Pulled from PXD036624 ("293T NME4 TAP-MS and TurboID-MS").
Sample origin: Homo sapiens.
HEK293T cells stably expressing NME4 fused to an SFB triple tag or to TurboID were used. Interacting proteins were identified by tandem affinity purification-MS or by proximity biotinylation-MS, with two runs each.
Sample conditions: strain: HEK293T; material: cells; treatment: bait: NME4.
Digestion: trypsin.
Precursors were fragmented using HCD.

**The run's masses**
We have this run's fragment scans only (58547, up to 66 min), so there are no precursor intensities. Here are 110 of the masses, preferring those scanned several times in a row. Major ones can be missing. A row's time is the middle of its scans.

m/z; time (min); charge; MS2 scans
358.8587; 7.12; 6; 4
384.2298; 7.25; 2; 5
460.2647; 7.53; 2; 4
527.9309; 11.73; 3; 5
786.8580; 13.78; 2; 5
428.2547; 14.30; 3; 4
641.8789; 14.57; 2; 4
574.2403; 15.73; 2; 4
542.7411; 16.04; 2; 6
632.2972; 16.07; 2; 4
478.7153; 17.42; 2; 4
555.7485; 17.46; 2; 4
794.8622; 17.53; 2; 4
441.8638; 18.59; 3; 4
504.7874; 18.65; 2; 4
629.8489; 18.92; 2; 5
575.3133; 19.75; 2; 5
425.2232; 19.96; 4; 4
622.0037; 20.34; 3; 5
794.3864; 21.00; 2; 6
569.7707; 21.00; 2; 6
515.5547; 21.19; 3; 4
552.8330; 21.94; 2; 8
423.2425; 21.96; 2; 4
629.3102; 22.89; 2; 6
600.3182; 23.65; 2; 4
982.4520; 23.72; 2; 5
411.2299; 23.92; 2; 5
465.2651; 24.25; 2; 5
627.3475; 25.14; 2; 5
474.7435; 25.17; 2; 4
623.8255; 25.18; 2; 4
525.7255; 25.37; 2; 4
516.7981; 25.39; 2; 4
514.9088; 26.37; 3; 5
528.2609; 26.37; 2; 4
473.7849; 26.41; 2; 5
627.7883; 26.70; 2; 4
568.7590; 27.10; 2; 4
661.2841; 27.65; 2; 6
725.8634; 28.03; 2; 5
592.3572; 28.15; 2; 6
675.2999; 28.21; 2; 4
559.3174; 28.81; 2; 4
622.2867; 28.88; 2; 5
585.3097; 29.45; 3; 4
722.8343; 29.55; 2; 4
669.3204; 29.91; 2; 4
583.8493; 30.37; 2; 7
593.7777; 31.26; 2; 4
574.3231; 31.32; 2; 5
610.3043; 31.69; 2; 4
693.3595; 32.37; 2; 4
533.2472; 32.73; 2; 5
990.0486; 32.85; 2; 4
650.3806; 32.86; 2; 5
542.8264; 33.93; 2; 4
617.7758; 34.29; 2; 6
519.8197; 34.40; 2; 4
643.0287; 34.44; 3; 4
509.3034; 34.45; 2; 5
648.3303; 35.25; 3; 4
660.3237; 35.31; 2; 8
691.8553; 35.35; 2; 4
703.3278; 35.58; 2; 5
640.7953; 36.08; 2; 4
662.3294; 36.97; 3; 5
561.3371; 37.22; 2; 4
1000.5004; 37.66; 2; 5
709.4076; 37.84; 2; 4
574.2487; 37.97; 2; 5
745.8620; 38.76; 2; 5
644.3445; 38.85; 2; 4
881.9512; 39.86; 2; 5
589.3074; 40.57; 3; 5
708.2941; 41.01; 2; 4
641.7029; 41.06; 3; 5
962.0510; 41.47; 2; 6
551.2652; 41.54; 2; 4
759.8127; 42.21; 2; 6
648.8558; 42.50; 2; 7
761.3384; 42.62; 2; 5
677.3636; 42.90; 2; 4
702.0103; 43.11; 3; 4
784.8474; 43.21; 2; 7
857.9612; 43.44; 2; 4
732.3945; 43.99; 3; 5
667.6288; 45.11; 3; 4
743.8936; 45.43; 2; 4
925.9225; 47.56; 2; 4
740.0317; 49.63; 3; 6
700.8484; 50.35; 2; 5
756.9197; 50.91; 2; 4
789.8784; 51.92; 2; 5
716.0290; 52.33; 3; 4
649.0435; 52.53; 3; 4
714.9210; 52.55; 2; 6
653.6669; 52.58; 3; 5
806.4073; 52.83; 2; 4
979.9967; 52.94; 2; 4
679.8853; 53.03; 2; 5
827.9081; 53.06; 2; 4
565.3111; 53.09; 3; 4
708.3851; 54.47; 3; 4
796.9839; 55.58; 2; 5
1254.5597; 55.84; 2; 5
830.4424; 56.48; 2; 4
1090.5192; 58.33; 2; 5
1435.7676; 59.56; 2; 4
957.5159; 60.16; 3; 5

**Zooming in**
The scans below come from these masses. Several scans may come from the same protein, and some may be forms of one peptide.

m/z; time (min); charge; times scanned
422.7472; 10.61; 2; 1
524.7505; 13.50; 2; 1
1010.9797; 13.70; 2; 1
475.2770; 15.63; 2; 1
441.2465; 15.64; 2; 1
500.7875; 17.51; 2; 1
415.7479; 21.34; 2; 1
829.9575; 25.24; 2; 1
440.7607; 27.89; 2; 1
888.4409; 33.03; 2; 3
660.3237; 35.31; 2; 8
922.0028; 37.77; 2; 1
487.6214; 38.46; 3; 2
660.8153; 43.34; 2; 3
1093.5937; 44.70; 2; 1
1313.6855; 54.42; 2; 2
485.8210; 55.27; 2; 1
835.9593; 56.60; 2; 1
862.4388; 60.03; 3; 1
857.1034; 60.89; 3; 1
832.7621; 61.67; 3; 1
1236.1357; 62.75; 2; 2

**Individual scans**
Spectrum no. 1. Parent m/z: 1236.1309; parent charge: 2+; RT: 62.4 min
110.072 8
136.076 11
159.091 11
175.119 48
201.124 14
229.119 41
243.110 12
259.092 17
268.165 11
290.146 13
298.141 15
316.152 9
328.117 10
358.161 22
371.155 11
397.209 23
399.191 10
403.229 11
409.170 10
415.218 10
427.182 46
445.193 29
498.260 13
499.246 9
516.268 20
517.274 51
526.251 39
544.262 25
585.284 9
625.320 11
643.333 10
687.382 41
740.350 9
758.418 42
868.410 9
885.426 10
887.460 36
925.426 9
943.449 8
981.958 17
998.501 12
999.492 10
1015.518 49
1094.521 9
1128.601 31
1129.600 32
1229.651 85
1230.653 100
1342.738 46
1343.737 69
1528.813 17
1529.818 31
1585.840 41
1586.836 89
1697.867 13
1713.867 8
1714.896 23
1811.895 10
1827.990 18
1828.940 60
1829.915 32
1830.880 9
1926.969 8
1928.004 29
Peaks accounted for:
159.091 W immonium
175.119 y1
201.124 a2
229.119 b2
259.092 internal-EE
290.146 y2
298.141 internal-ESV-18
316.152 internal-ESV
358.161 b3
403.229 y3
415.218 internal-ESVV
427.182 b4-18
445.193 b4
516.268 a5
517.274 y4
526.251 b5-18
544.262 b5
625.320 b6-18
643.333 b6
687.382 y6
740.350 b7-17
758.418 y7
868.410 b8-18
887.460 y8
925.426 b9-18
943.449 b9
998.501 y9-17
1015.518 y9
1128.601 y10
1129.600 y10 13C
1229.651 y11
1230.653 y11 13C
1342.738 y12
1343.737 y12 13C
1528.813 y13
1529.818 y13 13C
1585.840 y14
1697.867 y15-17
1714.896 y15
1811.895 y16-17
1828.940 y16
1928.004 y17
Best hit: VEESVVNQ(deam)GWITLQEAGINLDR 75%; or VEESVVN(deam)QGWITLQEAGINLDR 15%
Protein: Bifunctional ligase/repressor BirA (birA, P06709, Escherichia coli), a common contaminant

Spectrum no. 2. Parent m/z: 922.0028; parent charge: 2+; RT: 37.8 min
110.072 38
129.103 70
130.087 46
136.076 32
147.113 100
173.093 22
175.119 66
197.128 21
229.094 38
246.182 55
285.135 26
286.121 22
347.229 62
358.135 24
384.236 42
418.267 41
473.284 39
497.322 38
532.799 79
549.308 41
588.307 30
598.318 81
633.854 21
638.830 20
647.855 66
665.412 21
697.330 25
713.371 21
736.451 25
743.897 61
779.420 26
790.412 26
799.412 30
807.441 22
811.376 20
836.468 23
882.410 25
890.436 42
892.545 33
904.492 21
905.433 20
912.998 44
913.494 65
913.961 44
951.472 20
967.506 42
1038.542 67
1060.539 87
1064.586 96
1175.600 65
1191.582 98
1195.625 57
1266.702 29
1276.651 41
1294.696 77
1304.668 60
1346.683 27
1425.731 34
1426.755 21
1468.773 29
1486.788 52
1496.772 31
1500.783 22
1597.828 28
Peaks accounted for:
129.103 y1-18
130.087 y1-17
147.113 y1
173.093 internal-AT
246.182 y2
347.229 y3
384.236 b3
418.267 y4
497.322 b4
532.799 b11^2
549.308 y5
598.318 b12^2
647.855 b13^2
665.412 b6
713.371 b14^2
736.451 b7
779.420 y7
790.412 b16-18^2
799.412 b16^2
892.545 b9
912.998 prec-18^2
913.494 prec-17^2
951.472 y9
1064.586 b11
1195.625 b12
1266.702 a13
1294.696 b13
1346.683 y14
1425.731 b14
1468.773 a15
1496.772 b15
1597.828 b16
Best hit: LNRLPAAGVGDMVMATVK 99%
Protein: Large ribosomal subunit protein uL14 (RPL23, P62829)

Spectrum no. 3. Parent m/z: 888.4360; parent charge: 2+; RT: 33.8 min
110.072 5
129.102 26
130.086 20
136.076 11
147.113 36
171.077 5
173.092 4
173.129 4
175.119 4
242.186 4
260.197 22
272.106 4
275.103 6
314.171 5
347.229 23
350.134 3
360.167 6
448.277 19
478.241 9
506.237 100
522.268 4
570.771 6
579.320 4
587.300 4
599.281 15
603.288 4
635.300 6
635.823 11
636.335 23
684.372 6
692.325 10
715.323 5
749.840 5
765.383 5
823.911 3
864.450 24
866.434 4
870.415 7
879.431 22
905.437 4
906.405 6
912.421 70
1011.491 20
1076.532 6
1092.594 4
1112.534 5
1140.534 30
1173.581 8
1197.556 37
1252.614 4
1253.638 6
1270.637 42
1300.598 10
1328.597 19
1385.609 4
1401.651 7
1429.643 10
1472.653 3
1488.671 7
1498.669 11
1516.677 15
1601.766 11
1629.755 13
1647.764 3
Peaks accounted for:
129.102 y1-18
130.086 y1-17
136.076 Y immonium
147.113 y1
242.186 y2-18
260.197 y2
275.103 b2-18
347.229 y3
350.134 b3
448.277 y4
478.241 a4
506.237 b4
570.771 b10^2
579.320 y5
587.300 y11^2
599.281 b11^2
603.288 b5
635.300 internal-PPPDVE
635.823 y12^2
636.335 y6
715.323 b13^2
749.840 b14-18^2
765.383 y7
823.911 y15^2
864.450 y8
879.431 prec-18^2
912.421 b8
1011.491 b9
1076.532 y10
1112.534 a10
1140.534 b10
1173.581 y11
1197.556 b11
1252.614 y12-18
1270.637 y12
1300.598 a12
1328.597 b12
1401.651 a13
1429.643 b13
1488.671 a14
1498.669 b14-18
1516.677 b14
1601.766 a15
1629.755 b15
Best hit: (ac)-SYGRPPPDVEGMTSLK 99%
Protein: Serine/arginine-rich splicing factor 2 (SRSF2, Q01130)

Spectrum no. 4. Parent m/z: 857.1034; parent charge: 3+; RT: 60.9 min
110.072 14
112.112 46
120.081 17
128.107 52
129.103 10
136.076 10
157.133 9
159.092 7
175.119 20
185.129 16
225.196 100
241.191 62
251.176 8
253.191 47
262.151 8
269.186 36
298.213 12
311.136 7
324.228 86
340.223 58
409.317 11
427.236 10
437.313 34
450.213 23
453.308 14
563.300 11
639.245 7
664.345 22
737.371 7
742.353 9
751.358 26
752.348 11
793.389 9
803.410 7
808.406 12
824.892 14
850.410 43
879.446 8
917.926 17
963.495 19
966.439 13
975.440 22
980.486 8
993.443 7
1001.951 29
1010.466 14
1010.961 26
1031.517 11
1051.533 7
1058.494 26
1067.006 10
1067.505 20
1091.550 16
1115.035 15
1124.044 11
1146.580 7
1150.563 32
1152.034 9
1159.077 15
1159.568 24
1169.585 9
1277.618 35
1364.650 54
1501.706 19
Peaks accounted for:
110.072 H immonium
112.112 a1
120.081 F immonium
157.133 internal-IA-28
175.119 y1
185.129 internal-IA
225.196 a2
253.191 b2
262.151 y2
298.213 internal-IAL
324.228 b3
409.317 a4
437.313 b4
450.213 y4
563.300 y5
664.345 y6
742.353 y14-18^2
751.358 y14^2
793.389 y7
824.892 y15^2
850.410 y8
917.926 y17^2
963.495 y9
966.439 y18-17^2
1001.951 y19-17^2
1010.466 y19^2
1010.961 y19^2 13C
1058.494 y20-17^2
1067.006 y20^2
1067.505 y20^2 13C
1091.550 y10
1115.035 y21-17^2
1150.563 y22-17^2
1159.077 y22^2
1277.618 y12
1364.650 y13
1501.706 y14
Best hit: (+26)-LIALLANGEFHSGEQLGETLGMSR 85%
Protein: Bifunctional ligase/repressor BirA (birA, P06709, Escherichia coli), a common contaminant

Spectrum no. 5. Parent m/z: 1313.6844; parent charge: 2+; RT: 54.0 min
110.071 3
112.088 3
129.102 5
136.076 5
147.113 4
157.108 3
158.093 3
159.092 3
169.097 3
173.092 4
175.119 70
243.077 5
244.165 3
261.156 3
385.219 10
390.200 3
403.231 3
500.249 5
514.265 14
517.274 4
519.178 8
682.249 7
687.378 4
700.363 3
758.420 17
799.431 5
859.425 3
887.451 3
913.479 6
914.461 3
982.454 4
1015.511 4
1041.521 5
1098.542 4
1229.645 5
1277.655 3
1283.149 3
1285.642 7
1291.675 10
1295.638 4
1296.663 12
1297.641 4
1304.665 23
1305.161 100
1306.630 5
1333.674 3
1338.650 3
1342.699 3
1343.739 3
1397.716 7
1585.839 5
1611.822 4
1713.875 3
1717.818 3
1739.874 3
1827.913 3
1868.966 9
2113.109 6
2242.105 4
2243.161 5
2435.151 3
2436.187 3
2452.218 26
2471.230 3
Peaks accounted for:
112.088 R-17 immonium
157.108 y1-18
158.093 y1-17
159.092 W immonium
175.119 y1
385.219 b3
403.231 y3
500.249 y4-17
514.265 b4
517.274 y4
687.378 y6
700.363 b6
758.420 y7
799.431 b7
887.451 y8
913.479 b8
914.461 y16^2
1015.511 y9
1041.521 b9
1098.542 b10
1229.645 y11
1304.665 prec-18^2
1305.161 prec-17^2
1397.716 b12
1585.839 y14
1611.822 b14
1713.875 y15
1739.874 b15
1827.913 y16
1868.966 b16
2113.109 y19
2242.105 y20
2452.218 b22
Best hit: RVEESVVNQGWITLQEAGINLDR 99%
Protein: Bifunctional ligase/repressor BirA (birA, P06709, Escherichia coli), a common contaminant

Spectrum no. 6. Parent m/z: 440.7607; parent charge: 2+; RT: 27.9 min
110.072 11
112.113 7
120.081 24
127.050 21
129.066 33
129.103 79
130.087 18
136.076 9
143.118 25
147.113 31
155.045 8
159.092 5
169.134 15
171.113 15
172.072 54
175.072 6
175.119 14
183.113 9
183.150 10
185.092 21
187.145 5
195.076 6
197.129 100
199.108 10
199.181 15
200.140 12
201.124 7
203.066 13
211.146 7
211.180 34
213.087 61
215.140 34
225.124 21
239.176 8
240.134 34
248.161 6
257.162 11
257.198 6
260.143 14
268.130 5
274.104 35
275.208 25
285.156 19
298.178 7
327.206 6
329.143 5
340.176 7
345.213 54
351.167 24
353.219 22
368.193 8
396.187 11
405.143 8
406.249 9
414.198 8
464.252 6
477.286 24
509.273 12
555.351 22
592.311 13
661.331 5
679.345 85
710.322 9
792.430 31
Peaks accounted for:
129.103 y1-18
130.087 y1-17
147.113 y1
185.092 a2
195.076 b2-18
213.087 b2
248.161 y2
298.178 a3
327.206 y3-18
345.213 y3
555.351 y5
Best hit: (+26)-EGIPLPTK 85%
Protein: Large ribosomal subunit protein uL11m (MRPL11, Q9Y3B7)

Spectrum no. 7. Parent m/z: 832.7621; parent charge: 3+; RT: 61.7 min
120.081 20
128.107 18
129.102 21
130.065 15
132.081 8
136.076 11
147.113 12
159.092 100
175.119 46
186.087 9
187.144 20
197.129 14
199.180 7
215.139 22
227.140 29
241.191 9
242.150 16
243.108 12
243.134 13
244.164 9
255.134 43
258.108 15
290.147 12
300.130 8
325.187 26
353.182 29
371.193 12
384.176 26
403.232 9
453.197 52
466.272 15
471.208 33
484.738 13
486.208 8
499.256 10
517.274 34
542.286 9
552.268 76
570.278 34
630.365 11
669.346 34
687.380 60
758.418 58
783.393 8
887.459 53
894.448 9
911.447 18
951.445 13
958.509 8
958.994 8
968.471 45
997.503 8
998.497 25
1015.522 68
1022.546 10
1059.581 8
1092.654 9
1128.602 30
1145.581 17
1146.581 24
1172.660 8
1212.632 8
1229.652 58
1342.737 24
Against scan 5, the neutral mass is about 130.09 Da lighter. Shared peaks include that scan's y1, y3, y4, y6, y7, y8, y9 and y11. Shifted by that mass: that scan's b3 to 255.134 (b2 here), b4 to 384.176 (b3 here), b6 to 570.278 (b5 here), b7 to 669.346 (b6 here), b8 to 783.393 (b7 here).
Peaks accounted for:
159.092 W immonium
175.119 y1
186.087 internal-QG
187.144 internal-IT-28
197.129 internal-IT-18
215.139 internal-IT
227.140 a2
242.150 internal-LQ
243.108 internal-NQ
255.134 b2
258.108 internal-QE
290.147 y2
300.130 internal-NQG
353.182 internal-LQE-18
371.193 internal-LQE
384.176 b3
403.232 y3
453.197 b4-18
471.208 b4
486.208 internal-NQGW
517.274 y4
542.286 a5
552.268 b5-18
570.278 b5
630.365 y5
669.346 b6
687.380 y6
758.418 y7
783.393 b7
887.459 y8
911.447 b8
951.445 b9-17
968.471 b9
997.503 y9-18
998.497 y9-17
1015.522 y9
1128.602 y10
1212.632 y11-17
1229.652 y11
1342.737 y12
Best hit: (+26)-VEESVVNQGWITLQEAGINLDR 90%
Protein: Bifunctional ligase/repressor BirA (birA, P06709, Escherichia coli), a common contaminant

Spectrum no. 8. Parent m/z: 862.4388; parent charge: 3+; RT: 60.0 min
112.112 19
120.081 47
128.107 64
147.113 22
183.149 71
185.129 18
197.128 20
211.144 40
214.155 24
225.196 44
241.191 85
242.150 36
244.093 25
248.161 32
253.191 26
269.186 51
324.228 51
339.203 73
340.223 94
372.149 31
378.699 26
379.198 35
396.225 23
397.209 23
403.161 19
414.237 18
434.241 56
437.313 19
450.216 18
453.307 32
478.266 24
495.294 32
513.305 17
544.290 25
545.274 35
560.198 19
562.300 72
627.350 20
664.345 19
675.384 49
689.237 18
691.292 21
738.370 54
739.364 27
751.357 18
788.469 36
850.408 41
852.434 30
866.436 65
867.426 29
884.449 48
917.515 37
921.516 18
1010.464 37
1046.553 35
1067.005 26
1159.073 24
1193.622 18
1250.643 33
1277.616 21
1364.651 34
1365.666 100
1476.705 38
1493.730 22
Peaks accounted for:
120.081 F immonium
128.107 a1
241.191 a2
269.186 b2
340.223 b3
372.149 internal-ANGE
450.216 y4
453.307 b4
664.345 y6
739.364 b14-17^2
751.357 y14^2
850.408 y8
1010.464 y19^2
1067.005 y20^2
1159.073 y22^2
1277.616 y12
1364.651 y13
Best hit: (ac)-LIALLANGEFHSGEQLGETLGMSR 35%
Protein: Bifunctional ligase/repressor BirA (birA, P06709, Escherichia coli), a common contaminant, if the peptide is right

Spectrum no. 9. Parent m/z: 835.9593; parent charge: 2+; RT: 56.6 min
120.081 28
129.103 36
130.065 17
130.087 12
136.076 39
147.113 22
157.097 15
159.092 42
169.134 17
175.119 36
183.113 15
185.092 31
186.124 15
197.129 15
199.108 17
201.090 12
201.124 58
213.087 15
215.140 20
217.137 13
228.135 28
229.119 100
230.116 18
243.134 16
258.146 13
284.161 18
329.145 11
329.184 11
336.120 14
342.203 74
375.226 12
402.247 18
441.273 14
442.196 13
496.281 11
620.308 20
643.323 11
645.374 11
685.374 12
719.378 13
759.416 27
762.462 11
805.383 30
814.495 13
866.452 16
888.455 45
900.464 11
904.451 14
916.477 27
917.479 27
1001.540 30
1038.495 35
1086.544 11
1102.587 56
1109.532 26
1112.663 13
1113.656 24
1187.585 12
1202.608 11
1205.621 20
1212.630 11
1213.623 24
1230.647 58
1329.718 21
Peaks accounted for:
175.119 y1
201.124 a2
229.119 b2
329.184 internal-VQT
342.203 b3
402.247 y3
441.273 b4
645.374 y6
759.416 y7
888.455 y8
1001.540 y9
1102.587 y10
1212.630 y11-18
1213.623 y11-17
1230.647 y11
1329.718 y12
Best hit: DLLVQTLENSGVLNR 99%
Protein: Centrosomal protein 43 (CEP43, O95684)
Apparently also in the isolation window: IMQSSSEVGYDAMAGDFVNMVEK [z=3] - y1 147.113, y3 375.226, y5 620.308, y6 719.378, y7 866.452, y9 1038.495, y10 1109.532

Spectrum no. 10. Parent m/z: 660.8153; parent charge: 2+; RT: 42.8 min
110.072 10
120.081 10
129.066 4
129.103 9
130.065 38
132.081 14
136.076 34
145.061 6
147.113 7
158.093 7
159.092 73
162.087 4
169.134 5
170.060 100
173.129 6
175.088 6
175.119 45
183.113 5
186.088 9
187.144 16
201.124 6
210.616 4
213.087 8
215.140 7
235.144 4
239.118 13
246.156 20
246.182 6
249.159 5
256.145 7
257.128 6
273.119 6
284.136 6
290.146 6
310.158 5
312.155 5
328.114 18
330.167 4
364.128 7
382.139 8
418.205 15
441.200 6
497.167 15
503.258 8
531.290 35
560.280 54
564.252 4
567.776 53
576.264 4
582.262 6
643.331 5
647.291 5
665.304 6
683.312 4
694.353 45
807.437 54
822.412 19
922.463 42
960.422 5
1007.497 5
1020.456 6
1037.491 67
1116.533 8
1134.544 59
Peaks accounted for:
136.076 Y immonium
158.093 y1-17
159.092 W immonium
175.119 y1
213.087 internal-PN(deam)
256.145 a2
273.119 y2-17
284.136 b2
290.146 y2
328.114 internal-PN(deam)D
382.139 b3-17
418.205 y3
441.200 internal-PN(deam)DL
497.167 b4-17
531.290 y4
567.776 y9^2
694.353 y5
807.437 y6
922.463 y7
1020.456 y8-17
1037.491 y8
1116.533 y9-18
1134.544 y9
Best hit: WPN(deam)DLYLQDR 99%
Protein: Bifunctional ligase/repressor BirA (birA, P06709, Escherichia coli), a common contaminant

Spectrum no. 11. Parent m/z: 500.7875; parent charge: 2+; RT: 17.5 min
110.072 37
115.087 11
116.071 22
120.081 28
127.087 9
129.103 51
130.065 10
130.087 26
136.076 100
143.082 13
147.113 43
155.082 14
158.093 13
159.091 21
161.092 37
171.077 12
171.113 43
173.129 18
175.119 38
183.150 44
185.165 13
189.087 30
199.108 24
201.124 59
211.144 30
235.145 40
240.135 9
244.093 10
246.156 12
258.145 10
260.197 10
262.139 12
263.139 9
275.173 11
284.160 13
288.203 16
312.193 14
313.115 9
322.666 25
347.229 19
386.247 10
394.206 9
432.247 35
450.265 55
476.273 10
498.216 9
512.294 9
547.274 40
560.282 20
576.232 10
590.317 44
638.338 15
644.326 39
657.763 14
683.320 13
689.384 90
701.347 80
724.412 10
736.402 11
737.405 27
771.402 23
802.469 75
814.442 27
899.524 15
Peaks accounted for:
129.103 y1-18
130.087 y1-17
147.113 y1
171.113 a2
199.108 b2
260.197 y2
312.193 b3
347.229 y3
450.265 y8^2
476.273 y4
590.317 y5
689.384 y6
802.469 y7
899.524 y8
Best hit: TPLVNESLK 99%
Protein: Centrosomal protein 43 (CEP43, O95684)

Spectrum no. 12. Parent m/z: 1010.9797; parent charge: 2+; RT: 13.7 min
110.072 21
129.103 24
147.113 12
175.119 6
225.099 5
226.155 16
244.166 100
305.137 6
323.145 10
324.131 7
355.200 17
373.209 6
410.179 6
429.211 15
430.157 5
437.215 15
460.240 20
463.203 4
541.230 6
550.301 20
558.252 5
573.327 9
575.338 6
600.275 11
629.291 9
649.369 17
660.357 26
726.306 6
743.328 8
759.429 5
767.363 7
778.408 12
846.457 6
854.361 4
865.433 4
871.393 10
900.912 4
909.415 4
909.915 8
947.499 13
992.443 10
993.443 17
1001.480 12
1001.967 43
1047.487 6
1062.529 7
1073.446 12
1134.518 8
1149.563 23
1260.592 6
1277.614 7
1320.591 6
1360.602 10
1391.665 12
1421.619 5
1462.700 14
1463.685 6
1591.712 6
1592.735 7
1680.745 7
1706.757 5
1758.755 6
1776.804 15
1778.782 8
Peaks accounted for:
129.103 y1-18
147.113 y1
226.155 y2-18
244.166 y2
355.200 y3-18
373.209 y3
429.211 b4
430.157 internal-ANDE
460.240 y4
541.230 b5-17
558.252 b5
573.327 y5
629.291 b6
660.357 y6
726.306 b7-17
743.328 b7
759.429 y7
846.457 y8
854.361 b8-17
871.393 b8
947.499 y9
1001.480 prec-18^2
1001.967 prec-17^2
1062.529 y10
1073.446 b10
1149.563 y11
1260.592 y12-17
1277.614 y12
1360.602 b13
1391.665 y13
1462.700 y14
1706.757 y16
1758.755 b17-18
1776.804 b17
Best hit: KANDEANQSDTSVSLSEPK at M+1 99%
Protein: Centrosomal protein 43 (CEP43, O95684)

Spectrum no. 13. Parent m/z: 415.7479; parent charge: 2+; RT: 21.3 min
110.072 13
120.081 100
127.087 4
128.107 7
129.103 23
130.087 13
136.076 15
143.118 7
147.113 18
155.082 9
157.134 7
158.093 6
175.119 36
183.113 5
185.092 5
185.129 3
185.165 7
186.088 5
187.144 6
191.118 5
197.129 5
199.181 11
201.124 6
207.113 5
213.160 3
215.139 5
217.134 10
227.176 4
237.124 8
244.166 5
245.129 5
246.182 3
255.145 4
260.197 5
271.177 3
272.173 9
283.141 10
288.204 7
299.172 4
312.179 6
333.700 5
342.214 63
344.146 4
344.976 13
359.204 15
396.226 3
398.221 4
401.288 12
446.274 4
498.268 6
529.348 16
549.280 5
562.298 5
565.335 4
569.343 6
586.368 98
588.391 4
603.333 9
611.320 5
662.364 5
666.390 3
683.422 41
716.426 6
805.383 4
Peaks accounted for:
120.081 F immonium
127.087 internal-PG-28
155.082 internal-PG
158.093 y1-17
175.119 y1
186.088 internal-GQ
199.181 internal-IL-28
217.134 a2
227.176 internal-IL
245.129 b2
271.177 y2-17
283.141 internal-PGQ
288.204 y2
299.172 internal-GQI
333.700 y6-17^2
342.214 y6^2
396.226 internal-PGQI
401.288 y3
529.348 y4
569.343 y5-17
586.368 y5
666.390 y6-17
683.422 y6
Best hit: FPGQILR 99%
Protein: tRNA (adenine(58)-N(1))-methyltransferase, mitochondrial (TRMT61B, Q9BVS5)

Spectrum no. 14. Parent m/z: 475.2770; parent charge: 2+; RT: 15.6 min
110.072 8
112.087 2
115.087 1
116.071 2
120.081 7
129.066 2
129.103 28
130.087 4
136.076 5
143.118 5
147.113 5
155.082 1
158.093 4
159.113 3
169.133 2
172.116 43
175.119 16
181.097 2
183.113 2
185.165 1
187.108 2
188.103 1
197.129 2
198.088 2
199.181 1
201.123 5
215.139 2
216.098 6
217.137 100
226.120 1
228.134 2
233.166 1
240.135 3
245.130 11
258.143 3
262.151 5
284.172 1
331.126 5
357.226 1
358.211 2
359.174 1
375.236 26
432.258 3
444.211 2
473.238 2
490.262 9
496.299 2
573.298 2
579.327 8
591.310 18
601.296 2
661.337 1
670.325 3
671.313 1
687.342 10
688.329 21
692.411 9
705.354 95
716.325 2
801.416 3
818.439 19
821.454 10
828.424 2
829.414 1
Peaks accounted for:
112.087 R-17 immonium
120.081 F immonium
158.093 y1-17
175.119 y1
240.135 b2-18
258.143 b2
262.151 y2
357.226 y3-18
358.211 y3-17
375.236 y3
432.258 y4
579.327 y5
692.411 y6
821.454 y7
Best hit: KEIFGISR 99%
Protein: Bifunctional ligase/repressor BirA (birA, P06709, Escherichia coli), a common contaminant

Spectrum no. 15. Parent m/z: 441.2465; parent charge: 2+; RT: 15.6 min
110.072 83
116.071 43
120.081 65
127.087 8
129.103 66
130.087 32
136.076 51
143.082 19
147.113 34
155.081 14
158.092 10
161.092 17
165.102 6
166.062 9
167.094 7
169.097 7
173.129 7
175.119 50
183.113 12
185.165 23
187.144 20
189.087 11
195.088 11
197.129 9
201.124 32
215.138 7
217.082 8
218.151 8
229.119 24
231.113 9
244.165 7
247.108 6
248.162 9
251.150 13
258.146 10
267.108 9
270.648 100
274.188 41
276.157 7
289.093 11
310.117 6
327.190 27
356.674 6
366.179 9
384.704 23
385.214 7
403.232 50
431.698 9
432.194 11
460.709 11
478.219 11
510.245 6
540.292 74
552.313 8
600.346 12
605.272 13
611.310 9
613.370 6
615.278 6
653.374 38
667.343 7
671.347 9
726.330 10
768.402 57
Peaks accounted for:
110.072 H immonium
158.092 y1-17
175.119 y1
201.124 a2
229.119 b2
327.190 y5^2
366.179 b3
653.374 y5
Best hit: EVHDIIR 30%; or LPSYFVR 10%
Protein: HEAT repeat-containing protein 4 (HEATR4, Q86WZ0), if the peptide is right

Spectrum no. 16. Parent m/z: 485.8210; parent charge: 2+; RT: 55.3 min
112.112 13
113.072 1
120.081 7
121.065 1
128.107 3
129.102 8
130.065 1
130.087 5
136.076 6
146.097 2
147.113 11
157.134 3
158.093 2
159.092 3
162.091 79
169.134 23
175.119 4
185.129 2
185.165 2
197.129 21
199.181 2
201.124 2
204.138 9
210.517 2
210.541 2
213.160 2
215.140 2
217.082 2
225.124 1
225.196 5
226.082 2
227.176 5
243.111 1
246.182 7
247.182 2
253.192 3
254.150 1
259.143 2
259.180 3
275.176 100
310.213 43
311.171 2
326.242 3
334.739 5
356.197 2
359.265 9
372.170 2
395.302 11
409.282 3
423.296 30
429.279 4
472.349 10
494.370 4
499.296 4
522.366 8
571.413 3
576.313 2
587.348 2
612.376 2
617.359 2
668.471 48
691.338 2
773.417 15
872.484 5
Peaks accounted for:
112.112 a1
129.102 y1-18
130.087 y1-17
136.076 Y immonium
147.113 y1
246.182 y2
275.176 a2
310.213 internal-PVL
326.242 internal-VLL
334.739 y6^2
359.265 y3
423.296 internal-PVLL
472.349 y4
499.296 b4
522.366 internal-PVLLV
571.413 y5
612.376 b5
668.471 y6
Best hit: (+26)-LYPVLLVK 85%
Protein: Large ribosomal subunit protein mL55 (MRPL55, Q7Z7F7)

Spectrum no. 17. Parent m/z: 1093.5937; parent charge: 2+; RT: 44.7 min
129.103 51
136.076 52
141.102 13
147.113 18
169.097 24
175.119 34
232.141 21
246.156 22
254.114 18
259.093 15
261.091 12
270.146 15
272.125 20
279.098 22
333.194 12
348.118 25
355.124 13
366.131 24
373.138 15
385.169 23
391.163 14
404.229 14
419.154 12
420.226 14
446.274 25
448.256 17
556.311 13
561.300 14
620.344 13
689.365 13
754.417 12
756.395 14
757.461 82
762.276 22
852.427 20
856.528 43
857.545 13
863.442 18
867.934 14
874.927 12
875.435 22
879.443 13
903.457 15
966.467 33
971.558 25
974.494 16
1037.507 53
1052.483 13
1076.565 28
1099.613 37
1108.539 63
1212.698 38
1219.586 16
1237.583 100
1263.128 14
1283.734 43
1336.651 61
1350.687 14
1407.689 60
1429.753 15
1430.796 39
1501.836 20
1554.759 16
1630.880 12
Peaks accounted for:
175.119 y1
355.124 internal-QDE-18
373.138 internal-QDE
556.311 b5
756.395 b7
757.461 y7
856.528 y8
903.457 b8
971.558 y9
974.494 b9
1099.613 y10
1212.698 y11
1283.734 y12
1430.796 y13
1501.836 y14
1630.880 y15
Best hit: IKAQDEAFALQDVPLSSVVR 98%
Protein: Large ribosomal subunit protein uL11m (MRPL11, Q9Y3B7)

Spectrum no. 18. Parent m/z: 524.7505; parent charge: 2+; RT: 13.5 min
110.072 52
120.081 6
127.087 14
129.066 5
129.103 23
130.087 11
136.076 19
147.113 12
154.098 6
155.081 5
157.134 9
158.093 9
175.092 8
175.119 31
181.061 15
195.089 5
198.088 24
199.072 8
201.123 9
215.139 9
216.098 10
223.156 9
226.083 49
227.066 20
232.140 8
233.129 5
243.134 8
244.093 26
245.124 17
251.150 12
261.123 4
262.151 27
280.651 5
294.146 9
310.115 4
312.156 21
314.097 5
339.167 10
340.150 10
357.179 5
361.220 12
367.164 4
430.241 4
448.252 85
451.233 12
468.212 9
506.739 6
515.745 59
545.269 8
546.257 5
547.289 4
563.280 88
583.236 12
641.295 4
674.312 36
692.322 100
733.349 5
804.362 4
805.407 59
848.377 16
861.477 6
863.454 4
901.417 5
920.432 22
Peaks accounted for:
158.093 y1-17
175.119 y1
215.139 internal-IE-28
216.098 a2
226.083 b2-18
227.066 b2-17
243.134 internal-IE
244.093 b2
245.124 y2-17
262.151 y2
339.167 b3-18
340.150 b3-17
357.179 b3
361.220 y3
430.241 y4-18
448.252 y4
468.212 b4-18
515.745 prec-18^2
545.269 y5-18
546.257 y5-17
563.280 y5
583.236 b5-18
674.312 y6-18
692.322 y6
805.407 y7
920.432 y8
Best hit: QDIEDSVSR 99%
Protein: RNA helicase aquarius (AQR, O60306)

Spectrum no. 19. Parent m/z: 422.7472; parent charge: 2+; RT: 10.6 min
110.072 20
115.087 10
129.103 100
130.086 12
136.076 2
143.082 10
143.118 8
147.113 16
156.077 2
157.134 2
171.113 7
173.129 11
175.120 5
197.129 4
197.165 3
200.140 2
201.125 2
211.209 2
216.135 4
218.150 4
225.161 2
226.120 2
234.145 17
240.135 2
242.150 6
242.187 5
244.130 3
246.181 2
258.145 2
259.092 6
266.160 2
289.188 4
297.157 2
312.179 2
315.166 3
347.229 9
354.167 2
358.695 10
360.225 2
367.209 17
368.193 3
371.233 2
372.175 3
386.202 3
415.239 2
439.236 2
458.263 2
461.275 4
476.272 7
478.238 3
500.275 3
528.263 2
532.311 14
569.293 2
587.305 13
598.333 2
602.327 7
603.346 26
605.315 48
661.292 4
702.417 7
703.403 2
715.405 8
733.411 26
Peaks accounted for:
115.087 a2
129.103 y1-18
130.086 y1-17
143.082 b2
147.113 y1
200.140 y2-18
201.125 y2-17
218.150 y2
226.120 internal-AAT-18
242.150 b3
244.130 internal-AAT
258.145 y6-17^2
289.188 y3
315.166 internal-AATA
360.225 y4
461.275 y5
532.311 y6
603.346 y7
702.417 y8
Best hit: AAVAATAAAK 99%
Protein: Very-long-chain (3R)-3-hydroxyacyl-CoA dehydratase 2 (HACD2, Q6Y1H2)

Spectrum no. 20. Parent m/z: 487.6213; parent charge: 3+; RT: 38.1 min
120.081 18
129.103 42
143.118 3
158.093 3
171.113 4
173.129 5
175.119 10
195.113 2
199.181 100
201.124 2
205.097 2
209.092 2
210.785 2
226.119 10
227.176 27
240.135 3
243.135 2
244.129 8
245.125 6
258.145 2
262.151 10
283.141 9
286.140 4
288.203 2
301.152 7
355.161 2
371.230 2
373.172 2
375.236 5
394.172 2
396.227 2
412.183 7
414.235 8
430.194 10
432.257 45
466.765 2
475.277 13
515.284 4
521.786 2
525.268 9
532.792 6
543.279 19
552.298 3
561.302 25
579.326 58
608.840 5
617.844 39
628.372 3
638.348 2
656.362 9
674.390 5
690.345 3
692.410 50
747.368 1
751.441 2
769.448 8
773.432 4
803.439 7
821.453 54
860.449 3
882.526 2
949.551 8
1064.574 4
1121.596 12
Relative to scan 14, the neutral mass is about 511.30 Da heavier. Recurring here: that scan's y1, y2, y3, y4, y5, y6 and y7. Shifted by that mass: that scan's b2 to 769.448 (b7 here).
Peaks accounted for:
120.081 F immonium
143.118 internal-IG-28
158.093 y1-17
171.113 internal-IG
173.129 internal-IS-28
175.119 y1
199.181 a2
201.124 internal-IS
205.097 internal-FG
227.176 b2
240.135 internal-KE-18
243.135 internal-EI
244.129 internal-DK
245.125 y2-17
258.145 internal-KE
262.151 y2
286.140 internal-IGD
301.152 internal-GDK
355.161 internal-DKE-18
371.230 internal-KEI
373.172 internal-DKE
375.236 y3
414.235 internal-IGDK
430.194 internal-GDKE
432.257 y4
466.765 y8-17^2
475.277 y8^2
532.792 y9^2
552.298 y10-18^2
561.302 y10^2
579.326 y5
608.840 y11-18^2
617.844 y11^2
674.390 y12^2
692.410 y6
751.441 b7-18
769.448 b7
803.439 y7-18
821.453 y7
882.526 b8
949.551 y8
1064.574 y9
1121.596 y10
Best hit: LIIGDKEIFGISR 99%
Protein: Bifunctional ligase/repressor BirA (birA, P06709, Escherichia coli), a common contaminant

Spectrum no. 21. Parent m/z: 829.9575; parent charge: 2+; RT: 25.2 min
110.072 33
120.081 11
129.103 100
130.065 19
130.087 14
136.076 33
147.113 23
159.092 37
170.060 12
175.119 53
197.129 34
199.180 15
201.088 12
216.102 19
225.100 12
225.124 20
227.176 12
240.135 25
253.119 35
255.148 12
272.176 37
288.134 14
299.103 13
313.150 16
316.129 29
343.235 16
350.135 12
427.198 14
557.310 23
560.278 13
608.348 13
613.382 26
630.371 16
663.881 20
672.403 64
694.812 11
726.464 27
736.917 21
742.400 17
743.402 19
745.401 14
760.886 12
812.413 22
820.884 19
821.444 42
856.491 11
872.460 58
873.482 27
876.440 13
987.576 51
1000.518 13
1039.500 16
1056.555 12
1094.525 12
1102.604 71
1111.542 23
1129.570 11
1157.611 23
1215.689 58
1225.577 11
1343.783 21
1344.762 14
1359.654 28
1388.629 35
Peaks accounted for:
120.081 F immonium
129.103 y1-18
130.087 y1-17
147.113 y1
159.092 W immonium
288.134 a2
316.129 b2
343.235 y3
427.198 b3-17
557.310 b4
608.348 y10^2
613.382 y5
663.881 y11-17^2
726.464 y6
736.917 y12^2
821.444 prec-17^2
987.576 y8
1102.604 y9
1215.689 y10
1343.783 y11
Best hit: WEKLDNFINRPVK 99%
Protein: Bifunctional ligase/repressor BirA (birA, P06709, Escherichia coli), a common contaminant

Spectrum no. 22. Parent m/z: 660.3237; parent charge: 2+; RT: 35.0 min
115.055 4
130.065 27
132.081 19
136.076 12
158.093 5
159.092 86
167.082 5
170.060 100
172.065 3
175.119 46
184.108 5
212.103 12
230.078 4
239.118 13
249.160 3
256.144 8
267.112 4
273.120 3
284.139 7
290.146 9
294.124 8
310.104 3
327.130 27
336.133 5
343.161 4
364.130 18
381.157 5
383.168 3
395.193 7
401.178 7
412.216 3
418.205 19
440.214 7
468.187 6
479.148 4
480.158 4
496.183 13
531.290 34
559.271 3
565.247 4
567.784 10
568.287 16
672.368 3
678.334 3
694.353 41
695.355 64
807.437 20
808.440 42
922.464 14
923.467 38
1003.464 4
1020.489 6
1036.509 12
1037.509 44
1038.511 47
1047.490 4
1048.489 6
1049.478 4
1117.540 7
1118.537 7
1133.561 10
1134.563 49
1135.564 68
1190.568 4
Relative to scan 10, this peptide measures about 0.98 Da lighter. The peaks in common include scan 10's b2, y1, y2, y3, y4, y5, y6 and y7. Shifted by that mass: that scan's y8 to 1036.509, y9 to 1133.561.
Peaks accounted for:
136.076 Y immonium
158.093 y1-17
159.092 W immonium
175.119 y1
256.144 a2
273.120 y2-17
284.139 b2
290.146 y2
327.130 internal-PND
343.161 internal-NDL
381.157 b3-17
401.178 y3-17
418.205 y3
440.214 internal-PNDL
496.183 b4-17
531.290 y4
694.353 y5
807.437 y6
922.464 y7
1036.509 y8
1133.561 y9
Best hit: WPNDLYLQDR 99%
Protein: Bifunctional ligase/repressor BirA (birA, P06709, Escherichia coli), a common contaminant

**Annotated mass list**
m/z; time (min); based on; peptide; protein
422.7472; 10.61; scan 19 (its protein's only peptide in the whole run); AAVAATAAAK; HACD2 (rests on one peptide)
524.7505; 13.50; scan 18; QDIEDSVSR; AQR
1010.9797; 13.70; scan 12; KANDEANQSDTSVSLSEPK at M+1; CEP43
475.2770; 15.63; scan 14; KEIFGISR; birA of Escherichia coli, a contaminant
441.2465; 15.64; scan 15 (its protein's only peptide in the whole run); EVHDIIR (only a guess); HEATR4, if the peptide is right (rests on one peptide)
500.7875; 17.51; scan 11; TPLVNESLK; CEP43
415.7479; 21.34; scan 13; FPGQILR; TRMT61B
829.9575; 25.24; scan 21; WEKLDNFINRPVK; birA of Escherichia coli, a contaminant
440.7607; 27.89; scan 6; (+26)-EGIPLPTK; MRPL11
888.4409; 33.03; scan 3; (ac)-SYGRPPPDVEGMTSLK; SRSF2
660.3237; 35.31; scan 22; WPNDLYLQDR; birA of Escherichia coli, a contaminant
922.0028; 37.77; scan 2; LNRLPAAGVGDMVMATVK; RPL23
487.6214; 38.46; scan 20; LIIGDKEIFGISR; birA of Escherichia coli, a contaminant
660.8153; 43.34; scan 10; WPN(deam)DLYLQDR; birA of Escherichia coli, a contaminant
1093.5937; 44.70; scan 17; IKAQDEAFALQDVPLSSVVR; MRPL11
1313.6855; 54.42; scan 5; RVEESVVNQGWITLQEAGINLDR; birA of Escherichia coli, a contaminant
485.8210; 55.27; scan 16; (+26)-LYPVLLVK; MRPL55
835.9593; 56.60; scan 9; DLLVQTLENSGVLNR; CEP43
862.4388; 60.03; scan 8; (ac)-LIALLANGEFHSGEQLGETLGMSR (only a guess); birA of Escherichia coli, a contaminant, if the peptide is right
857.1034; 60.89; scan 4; (+26)-LIALLANGEFHSGEQLGETLGMSR; birA of Escherichia coli, a contaminant
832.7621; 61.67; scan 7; (+26)-VEESVVNQGWITLQEAGINLDR; birA of Escherichia coli, a contaminant
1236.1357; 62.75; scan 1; VEESVVNQ(deam)GWITLQEAGINLDR (site uncertain); birA of Escherichia coli, a contaminant

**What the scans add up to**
- Scans 1, 4, 5, 7, 10, 14, 20, 21 and 22: 7 peptides of Bifunctional ligase/repressor BirA (birA, P06709, Escherichia coli), a common contaminant. These scans cover residues 10-33, 173-182, 213-235 and 265-290 of its 321 residues. Scan 8 may belong here too.
- Scans 6 and 17: 2 peptides of Large ribosomal subunit protein uL11m (MRPL11, Q9Y3B7). These scans cover residues 62-69 and 123-142 of its 192 residues.
- Scans 9, 11 and 12: 3 peptides of Centrosomal protein 43 (CEP43, O95684). These scans cover residues 18-32, 55-63 and 194-212 of its 399 residues.